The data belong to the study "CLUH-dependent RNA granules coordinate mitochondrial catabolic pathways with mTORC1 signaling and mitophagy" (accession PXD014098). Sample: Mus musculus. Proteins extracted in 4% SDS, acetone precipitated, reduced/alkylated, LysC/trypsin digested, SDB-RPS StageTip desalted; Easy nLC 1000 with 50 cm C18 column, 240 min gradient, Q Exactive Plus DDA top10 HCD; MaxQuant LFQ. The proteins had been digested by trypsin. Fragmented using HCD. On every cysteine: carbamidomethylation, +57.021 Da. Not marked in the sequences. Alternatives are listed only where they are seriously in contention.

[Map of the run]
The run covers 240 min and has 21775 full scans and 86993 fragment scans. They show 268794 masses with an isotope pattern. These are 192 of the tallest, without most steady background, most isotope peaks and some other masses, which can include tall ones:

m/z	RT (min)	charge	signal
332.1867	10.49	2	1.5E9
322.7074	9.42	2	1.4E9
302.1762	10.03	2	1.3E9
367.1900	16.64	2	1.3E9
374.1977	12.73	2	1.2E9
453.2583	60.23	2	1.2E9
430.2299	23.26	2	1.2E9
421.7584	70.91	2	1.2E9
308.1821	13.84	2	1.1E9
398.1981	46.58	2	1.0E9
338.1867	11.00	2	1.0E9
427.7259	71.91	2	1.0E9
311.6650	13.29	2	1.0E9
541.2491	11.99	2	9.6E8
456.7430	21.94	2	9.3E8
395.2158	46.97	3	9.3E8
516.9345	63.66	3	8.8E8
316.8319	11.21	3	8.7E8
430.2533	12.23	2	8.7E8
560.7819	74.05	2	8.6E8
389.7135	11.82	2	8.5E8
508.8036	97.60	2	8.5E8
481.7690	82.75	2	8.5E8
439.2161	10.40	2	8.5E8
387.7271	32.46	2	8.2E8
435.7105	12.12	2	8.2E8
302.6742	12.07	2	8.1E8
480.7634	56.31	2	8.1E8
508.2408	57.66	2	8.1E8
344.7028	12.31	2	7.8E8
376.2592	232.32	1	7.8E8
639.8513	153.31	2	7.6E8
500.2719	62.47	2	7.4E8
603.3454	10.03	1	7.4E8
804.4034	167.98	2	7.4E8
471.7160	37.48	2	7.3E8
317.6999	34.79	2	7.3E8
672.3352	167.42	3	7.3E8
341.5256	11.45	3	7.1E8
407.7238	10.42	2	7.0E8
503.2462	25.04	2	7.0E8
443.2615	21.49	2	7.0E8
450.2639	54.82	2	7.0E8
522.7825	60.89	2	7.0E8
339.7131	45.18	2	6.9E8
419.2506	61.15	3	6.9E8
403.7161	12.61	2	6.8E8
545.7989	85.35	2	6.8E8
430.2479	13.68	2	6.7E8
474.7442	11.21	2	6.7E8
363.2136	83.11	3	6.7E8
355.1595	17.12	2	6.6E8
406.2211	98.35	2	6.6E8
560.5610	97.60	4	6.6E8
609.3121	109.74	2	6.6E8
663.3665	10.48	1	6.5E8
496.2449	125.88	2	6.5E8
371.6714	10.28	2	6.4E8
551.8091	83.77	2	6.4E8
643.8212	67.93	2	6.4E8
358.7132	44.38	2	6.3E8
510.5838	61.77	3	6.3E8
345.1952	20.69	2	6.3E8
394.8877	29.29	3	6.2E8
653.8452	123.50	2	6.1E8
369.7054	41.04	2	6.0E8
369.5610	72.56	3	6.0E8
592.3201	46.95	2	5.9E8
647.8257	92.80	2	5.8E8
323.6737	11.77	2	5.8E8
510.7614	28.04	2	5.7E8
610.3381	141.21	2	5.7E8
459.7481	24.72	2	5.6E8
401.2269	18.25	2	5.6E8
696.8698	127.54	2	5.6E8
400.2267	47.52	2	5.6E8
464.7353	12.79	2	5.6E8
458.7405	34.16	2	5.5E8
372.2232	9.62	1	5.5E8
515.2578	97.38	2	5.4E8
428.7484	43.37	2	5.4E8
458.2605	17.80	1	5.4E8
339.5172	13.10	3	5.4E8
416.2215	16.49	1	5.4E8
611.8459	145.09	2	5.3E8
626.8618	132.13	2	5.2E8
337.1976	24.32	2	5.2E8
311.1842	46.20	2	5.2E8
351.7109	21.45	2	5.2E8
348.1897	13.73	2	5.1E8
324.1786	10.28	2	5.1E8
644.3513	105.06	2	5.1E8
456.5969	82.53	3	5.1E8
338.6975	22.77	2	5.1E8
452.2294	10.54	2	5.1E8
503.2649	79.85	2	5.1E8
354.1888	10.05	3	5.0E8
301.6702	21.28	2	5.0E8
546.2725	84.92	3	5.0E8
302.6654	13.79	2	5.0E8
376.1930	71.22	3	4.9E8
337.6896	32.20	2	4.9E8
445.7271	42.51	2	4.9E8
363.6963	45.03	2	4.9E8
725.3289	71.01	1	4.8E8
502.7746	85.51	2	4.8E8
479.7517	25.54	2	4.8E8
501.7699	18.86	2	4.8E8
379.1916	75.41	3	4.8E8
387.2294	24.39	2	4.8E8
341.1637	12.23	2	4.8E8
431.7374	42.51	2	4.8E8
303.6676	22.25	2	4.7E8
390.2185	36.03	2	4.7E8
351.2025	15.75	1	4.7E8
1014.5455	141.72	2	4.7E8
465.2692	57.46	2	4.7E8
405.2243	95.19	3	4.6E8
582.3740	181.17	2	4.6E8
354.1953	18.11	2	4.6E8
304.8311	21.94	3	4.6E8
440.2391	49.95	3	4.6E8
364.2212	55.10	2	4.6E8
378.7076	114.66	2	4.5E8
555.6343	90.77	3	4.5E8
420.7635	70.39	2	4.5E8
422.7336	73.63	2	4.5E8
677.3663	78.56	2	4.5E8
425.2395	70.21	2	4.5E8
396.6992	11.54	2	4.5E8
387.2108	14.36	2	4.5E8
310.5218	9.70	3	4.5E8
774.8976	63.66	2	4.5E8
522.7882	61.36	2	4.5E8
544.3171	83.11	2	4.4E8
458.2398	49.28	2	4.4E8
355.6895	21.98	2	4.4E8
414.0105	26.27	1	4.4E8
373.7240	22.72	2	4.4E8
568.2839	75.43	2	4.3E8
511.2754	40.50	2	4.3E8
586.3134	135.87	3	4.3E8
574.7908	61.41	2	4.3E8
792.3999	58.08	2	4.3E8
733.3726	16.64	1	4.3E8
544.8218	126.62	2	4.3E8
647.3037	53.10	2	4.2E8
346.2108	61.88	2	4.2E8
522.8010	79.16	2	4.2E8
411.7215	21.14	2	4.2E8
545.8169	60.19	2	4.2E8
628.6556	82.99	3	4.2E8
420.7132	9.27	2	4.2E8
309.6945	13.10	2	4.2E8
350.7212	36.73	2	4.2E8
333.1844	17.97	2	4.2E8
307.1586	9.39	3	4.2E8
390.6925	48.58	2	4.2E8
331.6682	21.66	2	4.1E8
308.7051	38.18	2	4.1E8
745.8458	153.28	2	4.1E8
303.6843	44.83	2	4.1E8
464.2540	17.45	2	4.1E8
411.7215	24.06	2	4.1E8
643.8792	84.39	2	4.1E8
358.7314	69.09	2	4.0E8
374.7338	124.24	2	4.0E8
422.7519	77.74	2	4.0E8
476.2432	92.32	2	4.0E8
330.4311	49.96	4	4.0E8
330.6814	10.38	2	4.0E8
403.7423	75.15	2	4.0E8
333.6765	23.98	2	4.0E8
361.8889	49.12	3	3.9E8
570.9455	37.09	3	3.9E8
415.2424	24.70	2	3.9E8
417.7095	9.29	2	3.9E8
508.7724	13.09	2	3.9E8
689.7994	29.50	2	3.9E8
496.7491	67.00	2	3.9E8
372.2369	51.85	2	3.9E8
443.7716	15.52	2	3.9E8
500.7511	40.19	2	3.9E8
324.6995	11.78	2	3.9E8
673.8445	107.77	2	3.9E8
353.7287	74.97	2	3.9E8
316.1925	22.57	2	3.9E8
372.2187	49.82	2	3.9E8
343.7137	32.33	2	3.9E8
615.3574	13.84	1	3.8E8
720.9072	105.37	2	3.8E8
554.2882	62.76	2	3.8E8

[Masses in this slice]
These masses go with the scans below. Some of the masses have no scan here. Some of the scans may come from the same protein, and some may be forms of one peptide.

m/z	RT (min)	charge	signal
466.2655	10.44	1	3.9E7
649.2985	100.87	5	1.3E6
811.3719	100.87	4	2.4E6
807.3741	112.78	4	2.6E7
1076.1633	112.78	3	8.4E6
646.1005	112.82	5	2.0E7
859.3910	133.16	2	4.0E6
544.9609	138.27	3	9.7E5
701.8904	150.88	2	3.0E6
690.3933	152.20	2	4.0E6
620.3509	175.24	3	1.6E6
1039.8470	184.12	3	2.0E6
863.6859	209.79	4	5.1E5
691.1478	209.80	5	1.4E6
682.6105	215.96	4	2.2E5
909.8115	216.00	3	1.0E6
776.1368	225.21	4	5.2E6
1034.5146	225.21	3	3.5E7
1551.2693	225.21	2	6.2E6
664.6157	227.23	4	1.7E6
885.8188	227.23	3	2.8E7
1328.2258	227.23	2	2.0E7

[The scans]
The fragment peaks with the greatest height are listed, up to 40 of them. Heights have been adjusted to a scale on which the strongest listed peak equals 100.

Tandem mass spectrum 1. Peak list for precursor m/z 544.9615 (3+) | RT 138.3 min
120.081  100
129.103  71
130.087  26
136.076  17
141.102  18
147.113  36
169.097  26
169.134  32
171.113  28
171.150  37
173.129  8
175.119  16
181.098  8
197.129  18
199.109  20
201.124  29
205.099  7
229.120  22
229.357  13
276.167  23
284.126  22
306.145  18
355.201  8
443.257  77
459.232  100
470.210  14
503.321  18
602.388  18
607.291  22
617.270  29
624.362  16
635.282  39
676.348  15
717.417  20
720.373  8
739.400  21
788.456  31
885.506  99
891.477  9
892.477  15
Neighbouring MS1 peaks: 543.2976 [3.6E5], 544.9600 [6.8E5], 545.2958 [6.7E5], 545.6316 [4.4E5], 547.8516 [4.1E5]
Potential peptides:
1. PTMTGFLPADVKLDK, almost certain
Fragment matches:
ion	m/z
y_1	147.113
y_4	503.321
y_5	602.388
y_6	717.417
y_7	788.456
y_8	885.506
y_8++	443.257
b_2	199.109
b_6	635.282
y_1-H2O	129.103
y_1-NH3	130.087
b_2-H2O	181.098
b_5-H2O	470.210
a_2	171.113
a_6	607.291
internal-PA-CO	141.102
internal-PA	169.097
internal-LD-CO	201.124
internal-GF	205.099
internal-LD	229.120
internal-PAD	284.126
internal-TGF	306.145
immonium F	120.081

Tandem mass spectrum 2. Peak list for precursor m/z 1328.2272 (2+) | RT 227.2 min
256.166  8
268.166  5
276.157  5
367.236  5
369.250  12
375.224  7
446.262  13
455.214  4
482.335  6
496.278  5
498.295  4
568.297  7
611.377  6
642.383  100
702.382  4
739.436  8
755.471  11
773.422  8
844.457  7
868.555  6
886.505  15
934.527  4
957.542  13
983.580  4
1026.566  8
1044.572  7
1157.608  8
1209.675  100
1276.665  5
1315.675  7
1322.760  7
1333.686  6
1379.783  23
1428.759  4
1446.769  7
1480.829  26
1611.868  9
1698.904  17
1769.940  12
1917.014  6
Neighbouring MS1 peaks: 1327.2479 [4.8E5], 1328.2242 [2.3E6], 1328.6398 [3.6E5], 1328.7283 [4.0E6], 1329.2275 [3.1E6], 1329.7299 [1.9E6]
Potential peptides:
1. AIALLEQFASMTGIPEDIIPVAVEK, almost certain
Fragment matches:
ion	m/z
y_2	276.157
y_3	375.224
y_4	446.262
y_6	642.383
y_7	755.471
y_8	868.555
y_9	983.580
y_11	1209.675
y_12	1322.760
y_13	1379.783
y_14	1480.829
y_15	1611.868
y_16	1698.904
y_17	1769.940
y_18	1917.014
b_3	256.166
b_4	369.250
b_5	482.335
b_6	611.377
b_7	739.436
b_8	886.505
b_9	957.542
b_10	1044.572
b_12	1276.665
b_13	1333.686
b_14	1446.769
b_10-H2O	1026.566
b_11-H2O	1157.608
b_13-H2O	1315.675
b_14-H2O	1428.759
internal-GIP	268.166
internal-PVAV	367.236
internal-IPED	455.214
internal-PVAVE	496.278
internal-PEDII	568.297

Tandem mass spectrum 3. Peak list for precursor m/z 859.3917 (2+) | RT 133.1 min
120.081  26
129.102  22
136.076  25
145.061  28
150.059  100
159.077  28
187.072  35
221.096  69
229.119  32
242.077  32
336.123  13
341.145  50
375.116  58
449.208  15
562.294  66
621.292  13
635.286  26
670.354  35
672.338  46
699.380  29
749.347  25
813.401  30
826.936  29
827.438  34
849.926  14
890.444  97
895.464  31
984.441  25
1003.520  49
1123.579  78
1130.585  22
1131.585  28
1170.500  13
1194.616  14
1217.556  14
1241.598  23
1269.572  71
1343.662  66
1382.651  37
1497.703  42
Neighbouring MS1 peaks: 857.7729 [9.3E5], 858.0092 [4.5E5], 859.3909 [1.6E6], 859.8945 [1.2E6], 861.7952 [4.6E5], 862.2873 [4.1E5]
Potential peptides:
1. GSDDPDQIREGVLDAM, almost certain
Fragment matches:
ion	m/z
y_1	150.059
y_2	221.096
y_3	336.123
y_4	449.208
y_8	890.444
y_9	1003.520
y_10	1131.585
y_12	1343.662
y_12++	672.338
b_2	145.061
b_4	375.116
b_9	984.441
b_11	1170.500
b_12	1269.572
b_12++	635.286
b_13	1382.651
b_14++	749.347
b_3-H2O	242.077
internal-EG-CO	159.077
internal-EG	187.072
internal-LD	229.119
internal-PDQ	341.145

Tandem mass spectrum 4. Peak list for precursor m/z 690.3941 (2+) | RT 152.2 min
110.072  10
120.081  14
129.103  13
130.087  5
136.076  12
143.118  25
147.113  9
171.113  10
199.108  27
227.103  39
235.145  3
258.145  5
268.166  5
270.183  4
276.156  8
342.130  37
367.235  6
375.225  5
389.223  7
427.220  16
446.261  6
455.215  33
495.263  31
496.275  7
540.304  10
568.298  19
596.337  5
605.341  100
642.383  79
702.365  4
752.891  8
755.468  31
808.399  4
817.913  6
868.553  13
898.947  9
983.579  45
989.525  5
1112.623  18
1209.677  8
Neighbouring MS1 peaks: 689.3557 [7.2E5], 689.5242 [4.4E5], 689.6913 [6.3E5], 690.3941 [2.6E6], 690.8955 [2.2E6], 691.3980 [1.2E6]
Relative to scan 2, the neutral mass is about 1275.67 Da lighter. Shared peaks include that scan's y_2, y_3, y_4, y_6, y_7, y_8, y_9 and y_11.
Potential peptides:
1. GIPEDIIPVAVEK, almost certain
Fragment matches:
ion	m/z
y_1	147.113
y_2	276.156
y_3	375.225
y_4	446.261
y_6	642.383
y_7	755.468
y_8	868.553
y_9	983.579
y_10	1112.623
y_11	1209.677
y_11++	605.341
b_2	171.113
b_3	268.166
y_1-H2O	129.103
y_1-NH3	130.087
y_2-H2O	258.145
y_11-H2O++	596.337
a_2	143.118
internal-PE-CO	199.108
internal-PE	227.103
internal-VAV	270.183
internal-PED	342.130
internal-PVAV	367.235
internal-IPED	455.215
internal-PVAVE	496.275
internal-PEDII	568.298

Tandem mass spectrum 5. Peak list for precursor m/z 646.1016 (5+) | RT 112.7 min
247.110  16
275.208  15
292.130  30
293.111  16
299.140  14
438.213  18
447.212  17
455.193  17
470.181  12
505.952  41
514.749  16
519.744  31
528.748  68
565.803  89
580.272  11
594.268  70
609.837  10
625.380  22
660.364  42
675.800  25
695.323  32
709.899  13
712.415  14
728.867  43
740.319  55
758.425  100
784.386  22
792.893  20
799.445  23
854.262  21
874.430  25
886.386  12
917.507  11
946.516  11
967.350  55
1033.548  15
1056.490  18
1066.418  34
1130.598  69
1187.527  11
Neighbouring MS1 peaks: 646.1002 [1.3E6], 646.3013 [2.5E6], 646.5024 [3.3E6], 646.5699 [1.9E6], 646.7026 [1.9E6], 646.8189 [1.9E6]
Potential peptides:
1. GHRDTGAPTYMYEYQYYPSFSSPQRPK, almost certain
Fragment matches:
ion	m/z
y_5	625.380
y_6	712.415
y_7	799.445
y_8	946.516
y_9	1033.548
y_10	1130.598
y_10++	565.803
y_12++	728.867
y_13++	792.893
y_14++	874.430
b_7	695.323
b_9++	447.212
b_10	1056.490
b_10++	528.748
b_11	1187.527
b_11++	594.268
b_12++	675.800
b_13++	740.319
y_13-NH3++	784.386
b_9-H2O++	438.213
b_10-H2O++	519.744
internal-YQ	292.130
internal-YQY	455.193

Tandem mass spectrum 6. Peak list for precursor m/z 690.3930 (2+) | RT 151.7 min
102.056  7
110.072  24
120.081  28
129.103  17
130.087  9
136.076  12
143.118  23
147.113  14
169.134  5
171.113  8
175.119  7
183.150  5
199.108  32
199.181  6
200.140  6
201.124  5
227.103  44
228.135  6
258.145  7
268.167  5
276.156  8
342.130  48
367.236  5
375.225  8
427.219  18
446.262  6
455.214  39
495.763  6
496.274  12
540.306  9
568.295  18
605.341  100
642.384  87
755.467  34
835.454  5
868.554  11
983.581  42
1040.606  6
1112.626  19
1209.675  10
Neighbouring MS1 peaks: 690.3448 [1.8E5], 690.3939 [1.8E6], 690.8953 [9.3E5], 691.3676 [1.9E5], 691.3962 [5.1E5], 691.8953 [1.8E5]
The same precursor as scan 4 and at about the same time. Recurring here: scan 4's y_4, y_6, y_7, y_8, y_9, y_10, y_11 and y_11++.
Potential peptides:
1. GIPEDIIPVAVEK, almost certain
Fragment matches:
ion	m/z
y_1	147.113
y_2	276.156
y_3	375.225
y_4	446.262
y_6	642.384
y_7	755.467
y_8	868.554
y_9	983.581
y_10	1112.626
y_11	1209.675
y_11++	605.341
b_2	171.113
b_3	268.167
b_8	835.454
y_1-H2O	129.103
y_1-NH3	130.087
y_2-H2O	258.145
a_2	143.118
internal-PE-CO	199.108
internal-PE	227.103
internal-PED	342.130
internal-PVAV	367.236
internal-IPED	455.214
internal-PEDII	568.295
immonium E	102.056

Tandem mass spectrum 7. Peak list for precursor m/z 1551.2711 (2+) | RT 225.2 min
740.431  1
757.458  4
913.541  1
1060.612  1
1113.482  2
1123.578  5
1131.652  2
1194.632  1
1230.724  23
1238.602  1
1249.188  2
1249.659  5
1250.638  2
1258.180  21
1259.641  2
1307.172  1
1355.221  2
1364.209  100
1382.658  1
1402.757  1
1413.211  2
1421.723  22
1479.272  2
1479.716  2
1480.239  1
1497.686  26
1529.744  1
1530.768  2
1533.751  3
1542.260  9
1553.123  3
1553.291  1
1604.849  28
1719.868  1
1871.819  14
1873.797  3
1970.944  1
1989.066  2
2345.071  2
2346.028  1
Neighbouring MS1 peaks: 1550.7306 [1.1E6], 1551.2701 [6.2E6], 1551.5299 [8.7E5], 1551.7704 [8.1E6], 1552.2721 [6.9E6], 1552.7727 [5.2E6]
Compared with scan 3, this peptide measures about 1383.76 Da heavier. Recurring here: that scan's b_13. Shifted by that mass, divided by the ion's charge: that scan's y_2 to 1604.849 (y_16 here), y_3 to 1719.868 (y_17 here), y_12++ to 1364.209 (y_26++ here).
Potential peptides:
1. GSDDPDQIREGVLDAMGDVAFGVPSVIVSR, highly likely
Fragment matches:
ion	m/z
y_7	757.458
y_9	913.541
y_10	1060.612
y_11	1131.652
y_12	1230.724
y_14	1402.757
y_16	1604.849
y_17	1719.868
y_20	1989.066
y_24++	1258.180
y_26++	1364.209
y_27++	1421.723
b_10	1113.482
b_13	1382.658
b_14	1497.686
b_18	1871.819
b_23	2345.071
y_7-NH3	740.431
y_24-NH3++	1249.659
y_25-NH3++	1307.172
y_27-NH3++	1413.211
precursor-H2O++	1542.260

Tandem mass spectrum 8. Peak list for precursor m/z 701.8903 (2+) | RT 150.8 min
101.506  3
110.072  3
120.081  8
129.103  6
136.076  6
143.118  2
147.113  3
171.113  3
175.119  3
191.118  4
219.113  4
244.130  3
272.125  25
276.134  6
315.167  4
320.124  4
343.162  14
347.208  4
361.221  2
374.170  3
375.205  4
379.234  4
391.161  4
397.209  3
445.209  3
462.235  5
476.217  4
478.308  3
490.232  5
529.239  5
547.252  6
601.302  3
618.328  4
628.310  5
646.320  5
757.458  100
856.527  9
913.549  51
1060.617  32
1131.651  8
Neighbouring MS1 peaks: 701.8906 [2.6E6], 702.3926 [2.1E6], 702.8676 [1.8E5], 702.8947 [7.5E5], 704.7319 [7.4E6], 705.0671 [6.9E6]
Compared with scan 7, the neutral mass is about 1698.76 Da lighter. The peaks in common include scan 7's y_7, y_9, y_10 and y_11. Moved by the same mass: scan 7's b_23 to 646.320 (b_7 here).
Potential peptides:
1. GDVAFGVPSVIVSR, almost certain
Fragment matches:
ion	m/z
y_1	175.119
y_3	361.221
y_7	757.458
y_7++	379.234
y_8	856.527
y_9	913.549
y_10	1060.617
y_11	1131.651
b_3	272.125
b_4	343.162
b_5	490.232
b_6	547.252
b_7	646.320
b_6-H2O	529.239
b_7-H2O	628.310
a_3	244.130
a_4	315.167
a_5	462.235
a_7	618.328
internal-VA-CO	143.118
internal-VA	171.113
internal-AF-CO	191.118
internal-AF	219.113
internal-AFG	276.134
internal-VAFG	375.205
immonium F	120.081

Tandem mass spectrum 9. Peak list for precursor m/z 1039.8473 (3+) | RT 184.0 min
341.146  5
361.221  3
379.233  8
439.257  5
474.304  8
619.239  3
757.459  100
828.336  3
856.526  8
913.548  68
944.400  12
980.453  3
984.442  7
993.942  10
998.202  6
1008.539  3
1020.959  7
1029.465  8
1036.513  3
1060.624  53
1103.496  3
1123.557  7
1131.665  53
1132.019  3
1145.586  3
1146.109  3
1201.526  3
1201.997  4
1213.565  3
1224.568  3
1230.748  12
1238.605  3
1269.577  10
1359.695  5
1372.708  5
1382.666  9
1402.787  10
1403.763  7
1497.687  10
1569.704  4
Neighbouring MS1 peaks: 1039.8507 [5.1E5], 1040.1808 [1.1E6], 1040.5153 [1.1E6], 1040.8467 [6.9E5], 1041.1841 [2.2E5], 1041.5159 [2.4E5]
Against scan 7, the neutral mass is about 15.99 Da heavier. Shared peaks include that scan's b_13, b_14, y_7, y_9, y_10, y_11 and y_14.
Potential peptides:
1. GSDDPDQIREGVLDAM(ox)GDVAFGVPSVIVSR, highly likely
Fragment matches:
ion	m/z
y_3	361.221
y_4	474.304
y_7	757.459
y_7++	379.233
y_8	856.526
y_9	913.548
y_10	1060.624
y_11	1131.665
y_14	1402.787
y_22++	1145.586
b_8	828.336
b_9	984.442
b_12	1269.577
b_13	1382.666
b_14	1497.687
b_18++	944.400
b_19++	993.942
b_20++	1029.465
b_20-NH3++	1020.959
internal-PDQ	341.146

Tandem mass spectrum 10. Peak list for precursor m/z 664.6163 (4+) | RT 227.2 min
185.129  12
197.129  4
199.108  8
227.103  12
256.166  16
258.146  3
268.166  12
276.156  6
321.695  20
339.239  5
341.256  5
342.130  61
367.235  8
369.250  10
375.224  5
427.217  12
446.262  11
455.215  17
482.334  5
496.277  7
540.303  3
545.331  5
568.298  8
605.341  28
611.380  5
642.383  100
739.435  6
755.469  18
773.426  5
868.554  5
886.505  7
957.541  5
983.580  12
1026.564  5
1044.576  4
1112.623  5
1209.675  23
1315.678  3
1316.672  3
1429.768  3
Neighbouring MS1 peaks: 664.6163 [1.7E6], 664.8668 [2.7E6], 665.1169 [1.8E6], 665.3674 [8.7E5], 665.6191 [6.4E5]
Same neutral mass as scan 2, in a different charge state and at about the same time. Recurring here: scan 2's y_2, y_3, y_4, y_6, y_7, y_8, y_9 and y_11.
Potential peptides:
1. AIALLEQFASMTGIPEDIIPVAVEK, almost certain
Fragment matches:
ion	m/z
y_2	276.156
y_3	375.224
y_4	446.262
y_5	545.331
y_6	642.383
y_6++	321.695
y_7	755.469
y_8	868.554
y_9	983.580
y_10	1112.623
y_11	1209.675
y_11++	605.341
b_2	185.129
b_3	256.166
b_4	369.250
b_5	482.334
b_6	611.380
b_7	739.435
b_8	886.505
b_9	957.541
b_10	1044.576
y_2-H2O	258.146
b_10-H2O	1026.564
b_13-H2O	1315.678
a_4	341.256
internal-PV	197.129
internal-PE-CO	199.108
internal-PE	227.103
internal-GIP	268.166
internal-PED	342.130
internal-PVAV	367.235
internal-IPED	455.215
internal-PVAVE	496.277
internal-PEDII	568.298
b_13-H2O isotope	1316.672

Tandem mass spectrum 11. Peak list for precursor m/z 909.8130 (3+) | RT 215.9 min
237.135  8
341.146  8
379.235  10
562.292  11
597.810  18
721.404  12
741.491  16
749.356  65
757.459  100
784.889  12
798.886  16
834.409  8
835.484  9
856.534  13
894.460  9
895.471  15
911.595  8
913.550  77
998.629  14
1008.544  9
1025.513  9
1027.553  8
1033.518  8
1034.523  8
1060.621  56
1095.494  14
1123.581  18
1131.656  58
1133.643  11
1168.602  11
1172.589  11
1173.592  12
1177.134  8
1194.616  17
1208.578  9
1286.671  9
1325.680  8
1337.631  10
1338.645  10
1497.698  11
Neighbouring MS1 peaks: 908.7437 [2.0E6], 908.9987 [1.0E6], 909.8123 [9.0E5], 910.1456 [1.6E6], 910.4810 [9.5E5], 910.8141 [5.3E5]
Relative to scan 7, this peptide measures about 374.11 Da lighter. Recurring here: that scan's y_7, y_9, y_10 and y_11. Shifted by that mass: that scan's b_13 to 1008.544 (b_9 here), b_14 to 1123.581 (b_10 here), b_18 to 1497.698 (b_14 here).
Potential peptides:
1. PDQIREGVLDAMGDVAFGVPSVIVSR, highly likely
Fragment matches:
ion	m/z
y_7	757.459
y_7++	379.235
y_8	856.534
y_9	913.550
y_10	1060.621
y_11	1131.656
b_3	341.146
b_8	895.471
b_9	1008.544
b_10	1123.581
b_10++	562.292
b_11	1194.616
b_11++	597.810
b_14	1497.698
b_14++	749.356
b_15++	798.886
b_16++	834.409
b_20++	1034.523
b_20-H2O++	1025.513

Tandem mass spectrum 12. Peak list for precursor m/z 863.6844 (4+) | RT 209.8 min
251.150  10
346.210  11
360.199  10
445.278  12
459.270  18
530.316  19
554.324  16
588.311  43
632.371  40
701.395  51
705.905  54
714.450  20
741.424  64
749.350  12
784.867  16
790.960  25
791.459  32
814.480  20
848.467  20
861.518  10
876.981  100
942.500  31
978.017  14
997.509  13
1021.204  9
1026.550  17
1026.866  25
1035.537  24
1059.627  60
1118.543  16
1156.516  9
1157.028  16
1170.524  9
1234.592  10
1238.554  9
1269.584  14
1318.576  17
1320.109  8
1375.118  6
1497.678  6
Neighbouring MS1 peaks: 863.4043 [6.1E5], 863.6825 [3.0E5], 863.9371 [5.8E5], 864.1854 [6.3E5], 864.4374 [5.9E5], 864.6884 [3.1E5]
Potential peptides:
1. GSDDPDQIREGVLDAMGDVAFGVPSVIVSRGHR, highly likely
Fragment matches:
ion	m/z
y_10++	554.324
y_12++	632.371
y_13++	705.905
y_14++	741.424
y_15++	790.960
y_16++	848.467
y_17++	876.981
y_18++	942.500
y_19++	978.017
y_20++	1035.537
y_29+++	1026.550
b_12	1269.584
b_14	1497.678
b_14++	749.350
b_15++	784.867
y_15++ isotope	791.459

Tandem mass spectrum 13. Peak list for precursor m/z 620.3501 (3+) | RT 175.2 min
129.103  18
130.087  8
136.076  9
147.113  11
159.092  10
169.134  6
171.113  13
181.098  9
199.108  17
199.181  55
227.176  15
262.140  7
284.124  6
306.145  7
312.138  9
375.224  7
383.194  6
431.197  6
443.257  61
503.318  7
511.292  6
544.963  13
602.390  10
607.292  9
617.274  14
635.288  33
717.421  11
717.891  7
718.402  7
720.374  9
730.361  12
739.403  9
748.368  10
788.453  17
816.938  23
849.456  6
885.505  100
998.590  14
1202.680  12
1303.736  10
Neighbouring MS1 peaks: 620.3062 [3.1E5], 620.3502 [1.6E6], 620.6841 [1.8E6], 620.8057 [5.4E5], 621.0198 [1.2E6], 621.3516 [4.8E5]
Compared with scan 1, this peptide measures about 226.17 Da heavier. Recurring here: that scan's y_1, y_4, y_5, y_6, y_7, y_8 and y_8++.
Potential peptides:
1. LLPTMTGFLPADVKLDK, almost certain
Fragment matches:
ion	m/z
y_1	147.113
y_2	262.140
y_3	375.224
y_4	503.318
y_5	602.390
y_6	717.421
y_7	788.453
y_8	885.505
y_8++	443.257
y_9	998.590
y_11	1202.680
y_12	1303.736
y_13++	717.891
y_15++	816.938
y_15+++	544.963
b_2	227.176
y_1-H2O	129.103
y_1-NH3	130.087
a_2	199.181
internal-PT-CO	171.113
internal-PT-H2O	181.098
internal-PT	199.108
internal-PAD	284.124
internal-TGF	306.145
internal-PADV	383.194
internal-PTMT	431.197
internal-PADVK	511.292
internal-PTMTGF	635.288

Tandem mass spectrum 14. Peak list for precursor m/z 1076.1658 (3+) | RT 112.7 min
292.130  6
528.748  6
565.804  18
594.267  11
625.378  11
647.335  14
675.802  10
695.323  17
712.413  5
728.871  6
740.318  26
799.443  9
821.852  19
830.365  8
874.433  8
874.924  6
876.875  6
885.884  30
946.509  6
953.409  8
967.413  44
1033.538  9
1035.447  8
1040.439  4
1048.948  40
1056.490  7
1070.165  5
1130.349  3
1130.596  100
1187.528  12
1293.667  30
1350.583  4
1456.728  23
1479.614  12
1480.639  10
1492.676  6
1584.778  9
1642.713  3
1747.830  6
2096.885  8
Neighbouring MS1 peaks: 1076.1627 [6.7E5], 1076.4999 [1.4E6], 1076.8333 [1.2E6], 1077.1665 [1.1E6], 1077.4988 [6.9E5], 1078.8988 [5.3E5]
Same neutral mass as scan 5, in a different charge state and at about the same time. Shared peaks include scan 5's y_6, y_7, y_8, y_9, y_10, y_10++, y_12++ and y_14++.
Potential peptides:
1. GHRDTGAPTYMYEYQYYPSFSSPQRPK, almost certain
Fragment matches:
ion	m/z
y_5	625.378
y_6	712.413
y_7	799.443
y_8	946.509
y_9	1033.538
y_10	1130.596
y_10++	565.804
y_11	1293.667
y_11++	647.335
y_12	1456.728
y_12++	728.871
y_13	1584.778
y_14	1747.830
y_14++	874.433
b_7	695.323
b_10	1056.490
b_10++	528.748
b_11	1187.528
b_11++	594.267
b_12	1350.583
b_12++	675.802
b_13	1479.614
b_13++	740.318
b_14	1642.713
b_14++	821.852
b_15++	885.884
b_16++	967.413
b_17	2096.885
b_17++	1048.948
b_15-H2O++	876.875
b_17-NH3++	1040.439
precursor-H2O+++	1070.165
internal-YQ	292.130

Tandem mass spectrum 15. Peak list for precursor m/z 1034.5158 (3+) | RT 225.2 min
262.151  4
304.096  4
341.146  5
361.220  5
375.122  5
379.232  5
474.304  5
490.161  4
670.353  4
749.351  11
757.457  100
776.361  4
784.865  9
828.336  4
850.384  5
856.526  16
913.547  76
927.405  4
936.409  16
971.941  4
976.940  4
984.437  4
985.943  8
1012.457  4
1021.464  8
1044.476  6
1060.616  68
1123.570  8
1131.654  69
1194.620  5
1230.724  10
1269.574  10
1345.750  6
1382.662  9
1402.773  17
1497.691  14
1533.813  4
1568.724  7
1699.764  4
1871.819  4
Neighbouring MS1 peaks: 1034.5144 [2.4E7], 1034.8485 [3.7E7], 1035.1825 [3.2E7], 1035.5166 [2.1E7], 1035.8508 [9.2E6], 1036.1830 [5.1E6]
The same neutral mass as scan 7, at another charge and at about the same time. The peaks in common include scan 7's b_14, b_18, y_7, y_9, y_10, y_11, y_12 and y_14.
Potential peptides:
1. GSDDPDQIREGVLDAMGDVAFGVPSVIVSR, almost certain
Fragment matches:
ion	m/z
y_2	262.151
y_3	361.220
y_4	474.304
y_7	757.457
y_7++	379.232
y_8	856.526
y_9	913.547
y_10	1060.616
y_11	1131.654
y_12	1230.724
y_13	1345.750
y_14	1402.773
y_15	1533.813
b_8	828.336
b_9	984.437
b_12	1269.574
b_13	1382.662
b_14	1497.691
b_14++	749.351
b_15	1568.724
b_15++	784.865
b_16	1699.764
b_16++	850.384
b_18	1871.819
b_18++	936.409
b_19++	985.943
b_20++	1021.464
b_18-H2O++	927.405
b_19-H2O++	976.940
b_20-H2O++	1012.457
internal-MGD	304.096
internal-PDQ	341.146

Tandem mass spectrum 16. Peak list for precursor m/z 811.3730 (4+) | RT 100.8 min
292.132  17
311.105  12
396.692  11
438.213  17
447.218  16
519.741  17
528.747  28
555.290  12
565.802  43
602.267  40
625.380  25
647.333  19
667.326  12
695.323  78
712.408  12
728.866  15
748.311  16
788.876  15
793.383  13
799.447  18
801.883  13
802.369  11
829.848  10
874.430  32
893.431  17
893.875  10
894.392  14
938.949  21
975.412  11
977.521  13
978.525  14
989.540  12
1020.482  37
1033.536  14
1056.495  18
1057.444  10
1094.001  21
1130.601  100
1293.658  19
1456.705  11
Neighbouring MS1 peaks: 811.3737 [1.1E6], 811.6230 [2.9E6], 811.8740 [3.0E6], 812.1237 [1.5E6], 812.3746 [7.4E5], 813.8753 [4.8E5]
Compared with scan 14, this peptide measures about 15.99 Da heavier. Recurring here: that scan's y_9, y_10, y_10++, y_11, y_11++, y_12, y_12++ and y_14++. Moved by the same mass, divided by the ion's charge: scan 14's b_11++ to 602.267, b_13++ to 748.311, b_14++ to 829.848, b_15++ to 893.875, b_16++ to 975.412.
Potential peptides:
1. GHRDTGAPTYM(ox)YEYQYYPSFSSPQRPK, almost certain
Fragment matches:
ion	m/z
y_5	625.380
y_6	712.408
y_7	799.447
y_9	1033.536
y_10	1130.601
y_10++	565.802
y_11	1293.658
y_11++	647.333
y_12	1456.705
y_12++	728.866
y_14++	874.430
y_15++	938.949
y_16++	1020.482
y_17++	1094.001
b_7	695.323
b_8++	396.692
b_9	893.431
b_9++	447.218
b_10	1056.495
b_10++	528.747
b_11++	602.267
b_13++	748.311
b_14++	829.848
b_15++	893.875
b_16++	975.412
b_9-H2O++	438.213
b_10-H2O++	519.741
a_7	667.326
internal-YQ	292.132
internal-YM(ox)	311.105

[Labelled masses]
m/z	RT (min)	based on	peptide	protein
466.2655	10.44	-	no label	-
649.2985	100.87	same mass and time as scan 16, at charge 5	GHRDTGAPTYM(ox)YEYQYYPSFSSPQRPK	Ces1f
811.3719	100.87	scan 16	GHRDTGAPTYM(ox)YEYQYYPSFSSPQRPK	Ces1f
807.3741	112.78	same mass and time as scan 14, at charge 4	GHRDTGAPTYMYEYQYYPSFSSPQRPK	Ces1f
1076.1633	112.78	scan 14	GHRDTGAPTYMYEYQYYPSFSSPQRPK	Ces1f
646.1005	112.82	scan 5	GHRDTGAPTYMYEYQYYPSFSSPQRPK	Ces1f
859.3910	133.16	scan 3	GSDDPDQIREGVLDAM	Ces1f
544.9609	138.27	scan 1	PTMTGFLPADVKLDK	Ces1f
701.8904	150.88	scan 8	GDVAFGVPSVIVSR	Ces1f
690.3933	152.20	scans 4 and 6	GIPEDIIPVAVEK	Ces1f
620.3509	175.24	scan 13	LLPTMTGFLPADVKLDK	Ces1f
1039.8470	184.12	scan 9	GSDDPDQIREGVLDAM(ox)GDVAFGVPSVIVSR	Ces1f
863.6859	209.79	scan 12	GSDDPDQIREGVLDAMGDVAFGVPSVIVSRGHR	Ces1f
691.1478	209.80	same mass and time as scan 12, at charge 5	GSDDPDQIREGVLDAMGDVAFGVPSVIVSRGHR	Ces1f
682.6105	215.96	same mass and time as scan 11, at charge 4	PDQIREGVLDAMGDVAFGVPSVIVSR	Ces1f
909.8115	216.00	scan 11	PDQIREGVLDAMGDVAFGVPSVIVSR	Ces1f
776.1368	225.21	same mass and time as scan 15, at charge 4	GSDDPDQIREGVLDAMGDVAFGVPSVIVSR	Ces1f
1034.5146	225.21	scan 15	GSDDPDQIREGVLDAMGDVAFGVPSVIVSR	Ces1f
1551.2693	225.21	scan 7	GSDDPDQIREGVLDAMGDVAFGVPSVIVSR	Ces1f
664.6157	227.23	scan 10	AIALLEQFASMTGIPEDIIPVAVEK	Ces1f
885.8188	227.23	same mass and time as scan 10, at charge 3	AIALLEQFASMTGIPEDIIPVAVEK	Ces1f
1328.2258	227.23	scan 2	AIALLEQFASMTGIPEDIIPVAVEK	Ces1f

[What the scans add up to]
- Scans 1, 2, 3, 4, 5, 6, 7, 8, 9, 10, 11, 12, 13, 14, 15 and 16: 10 peptides of Carboxylesterase 1F (Ces1f, Q91WU0). These scans cover residues 357-373, 376-400 and 404-460 of its 561 residues.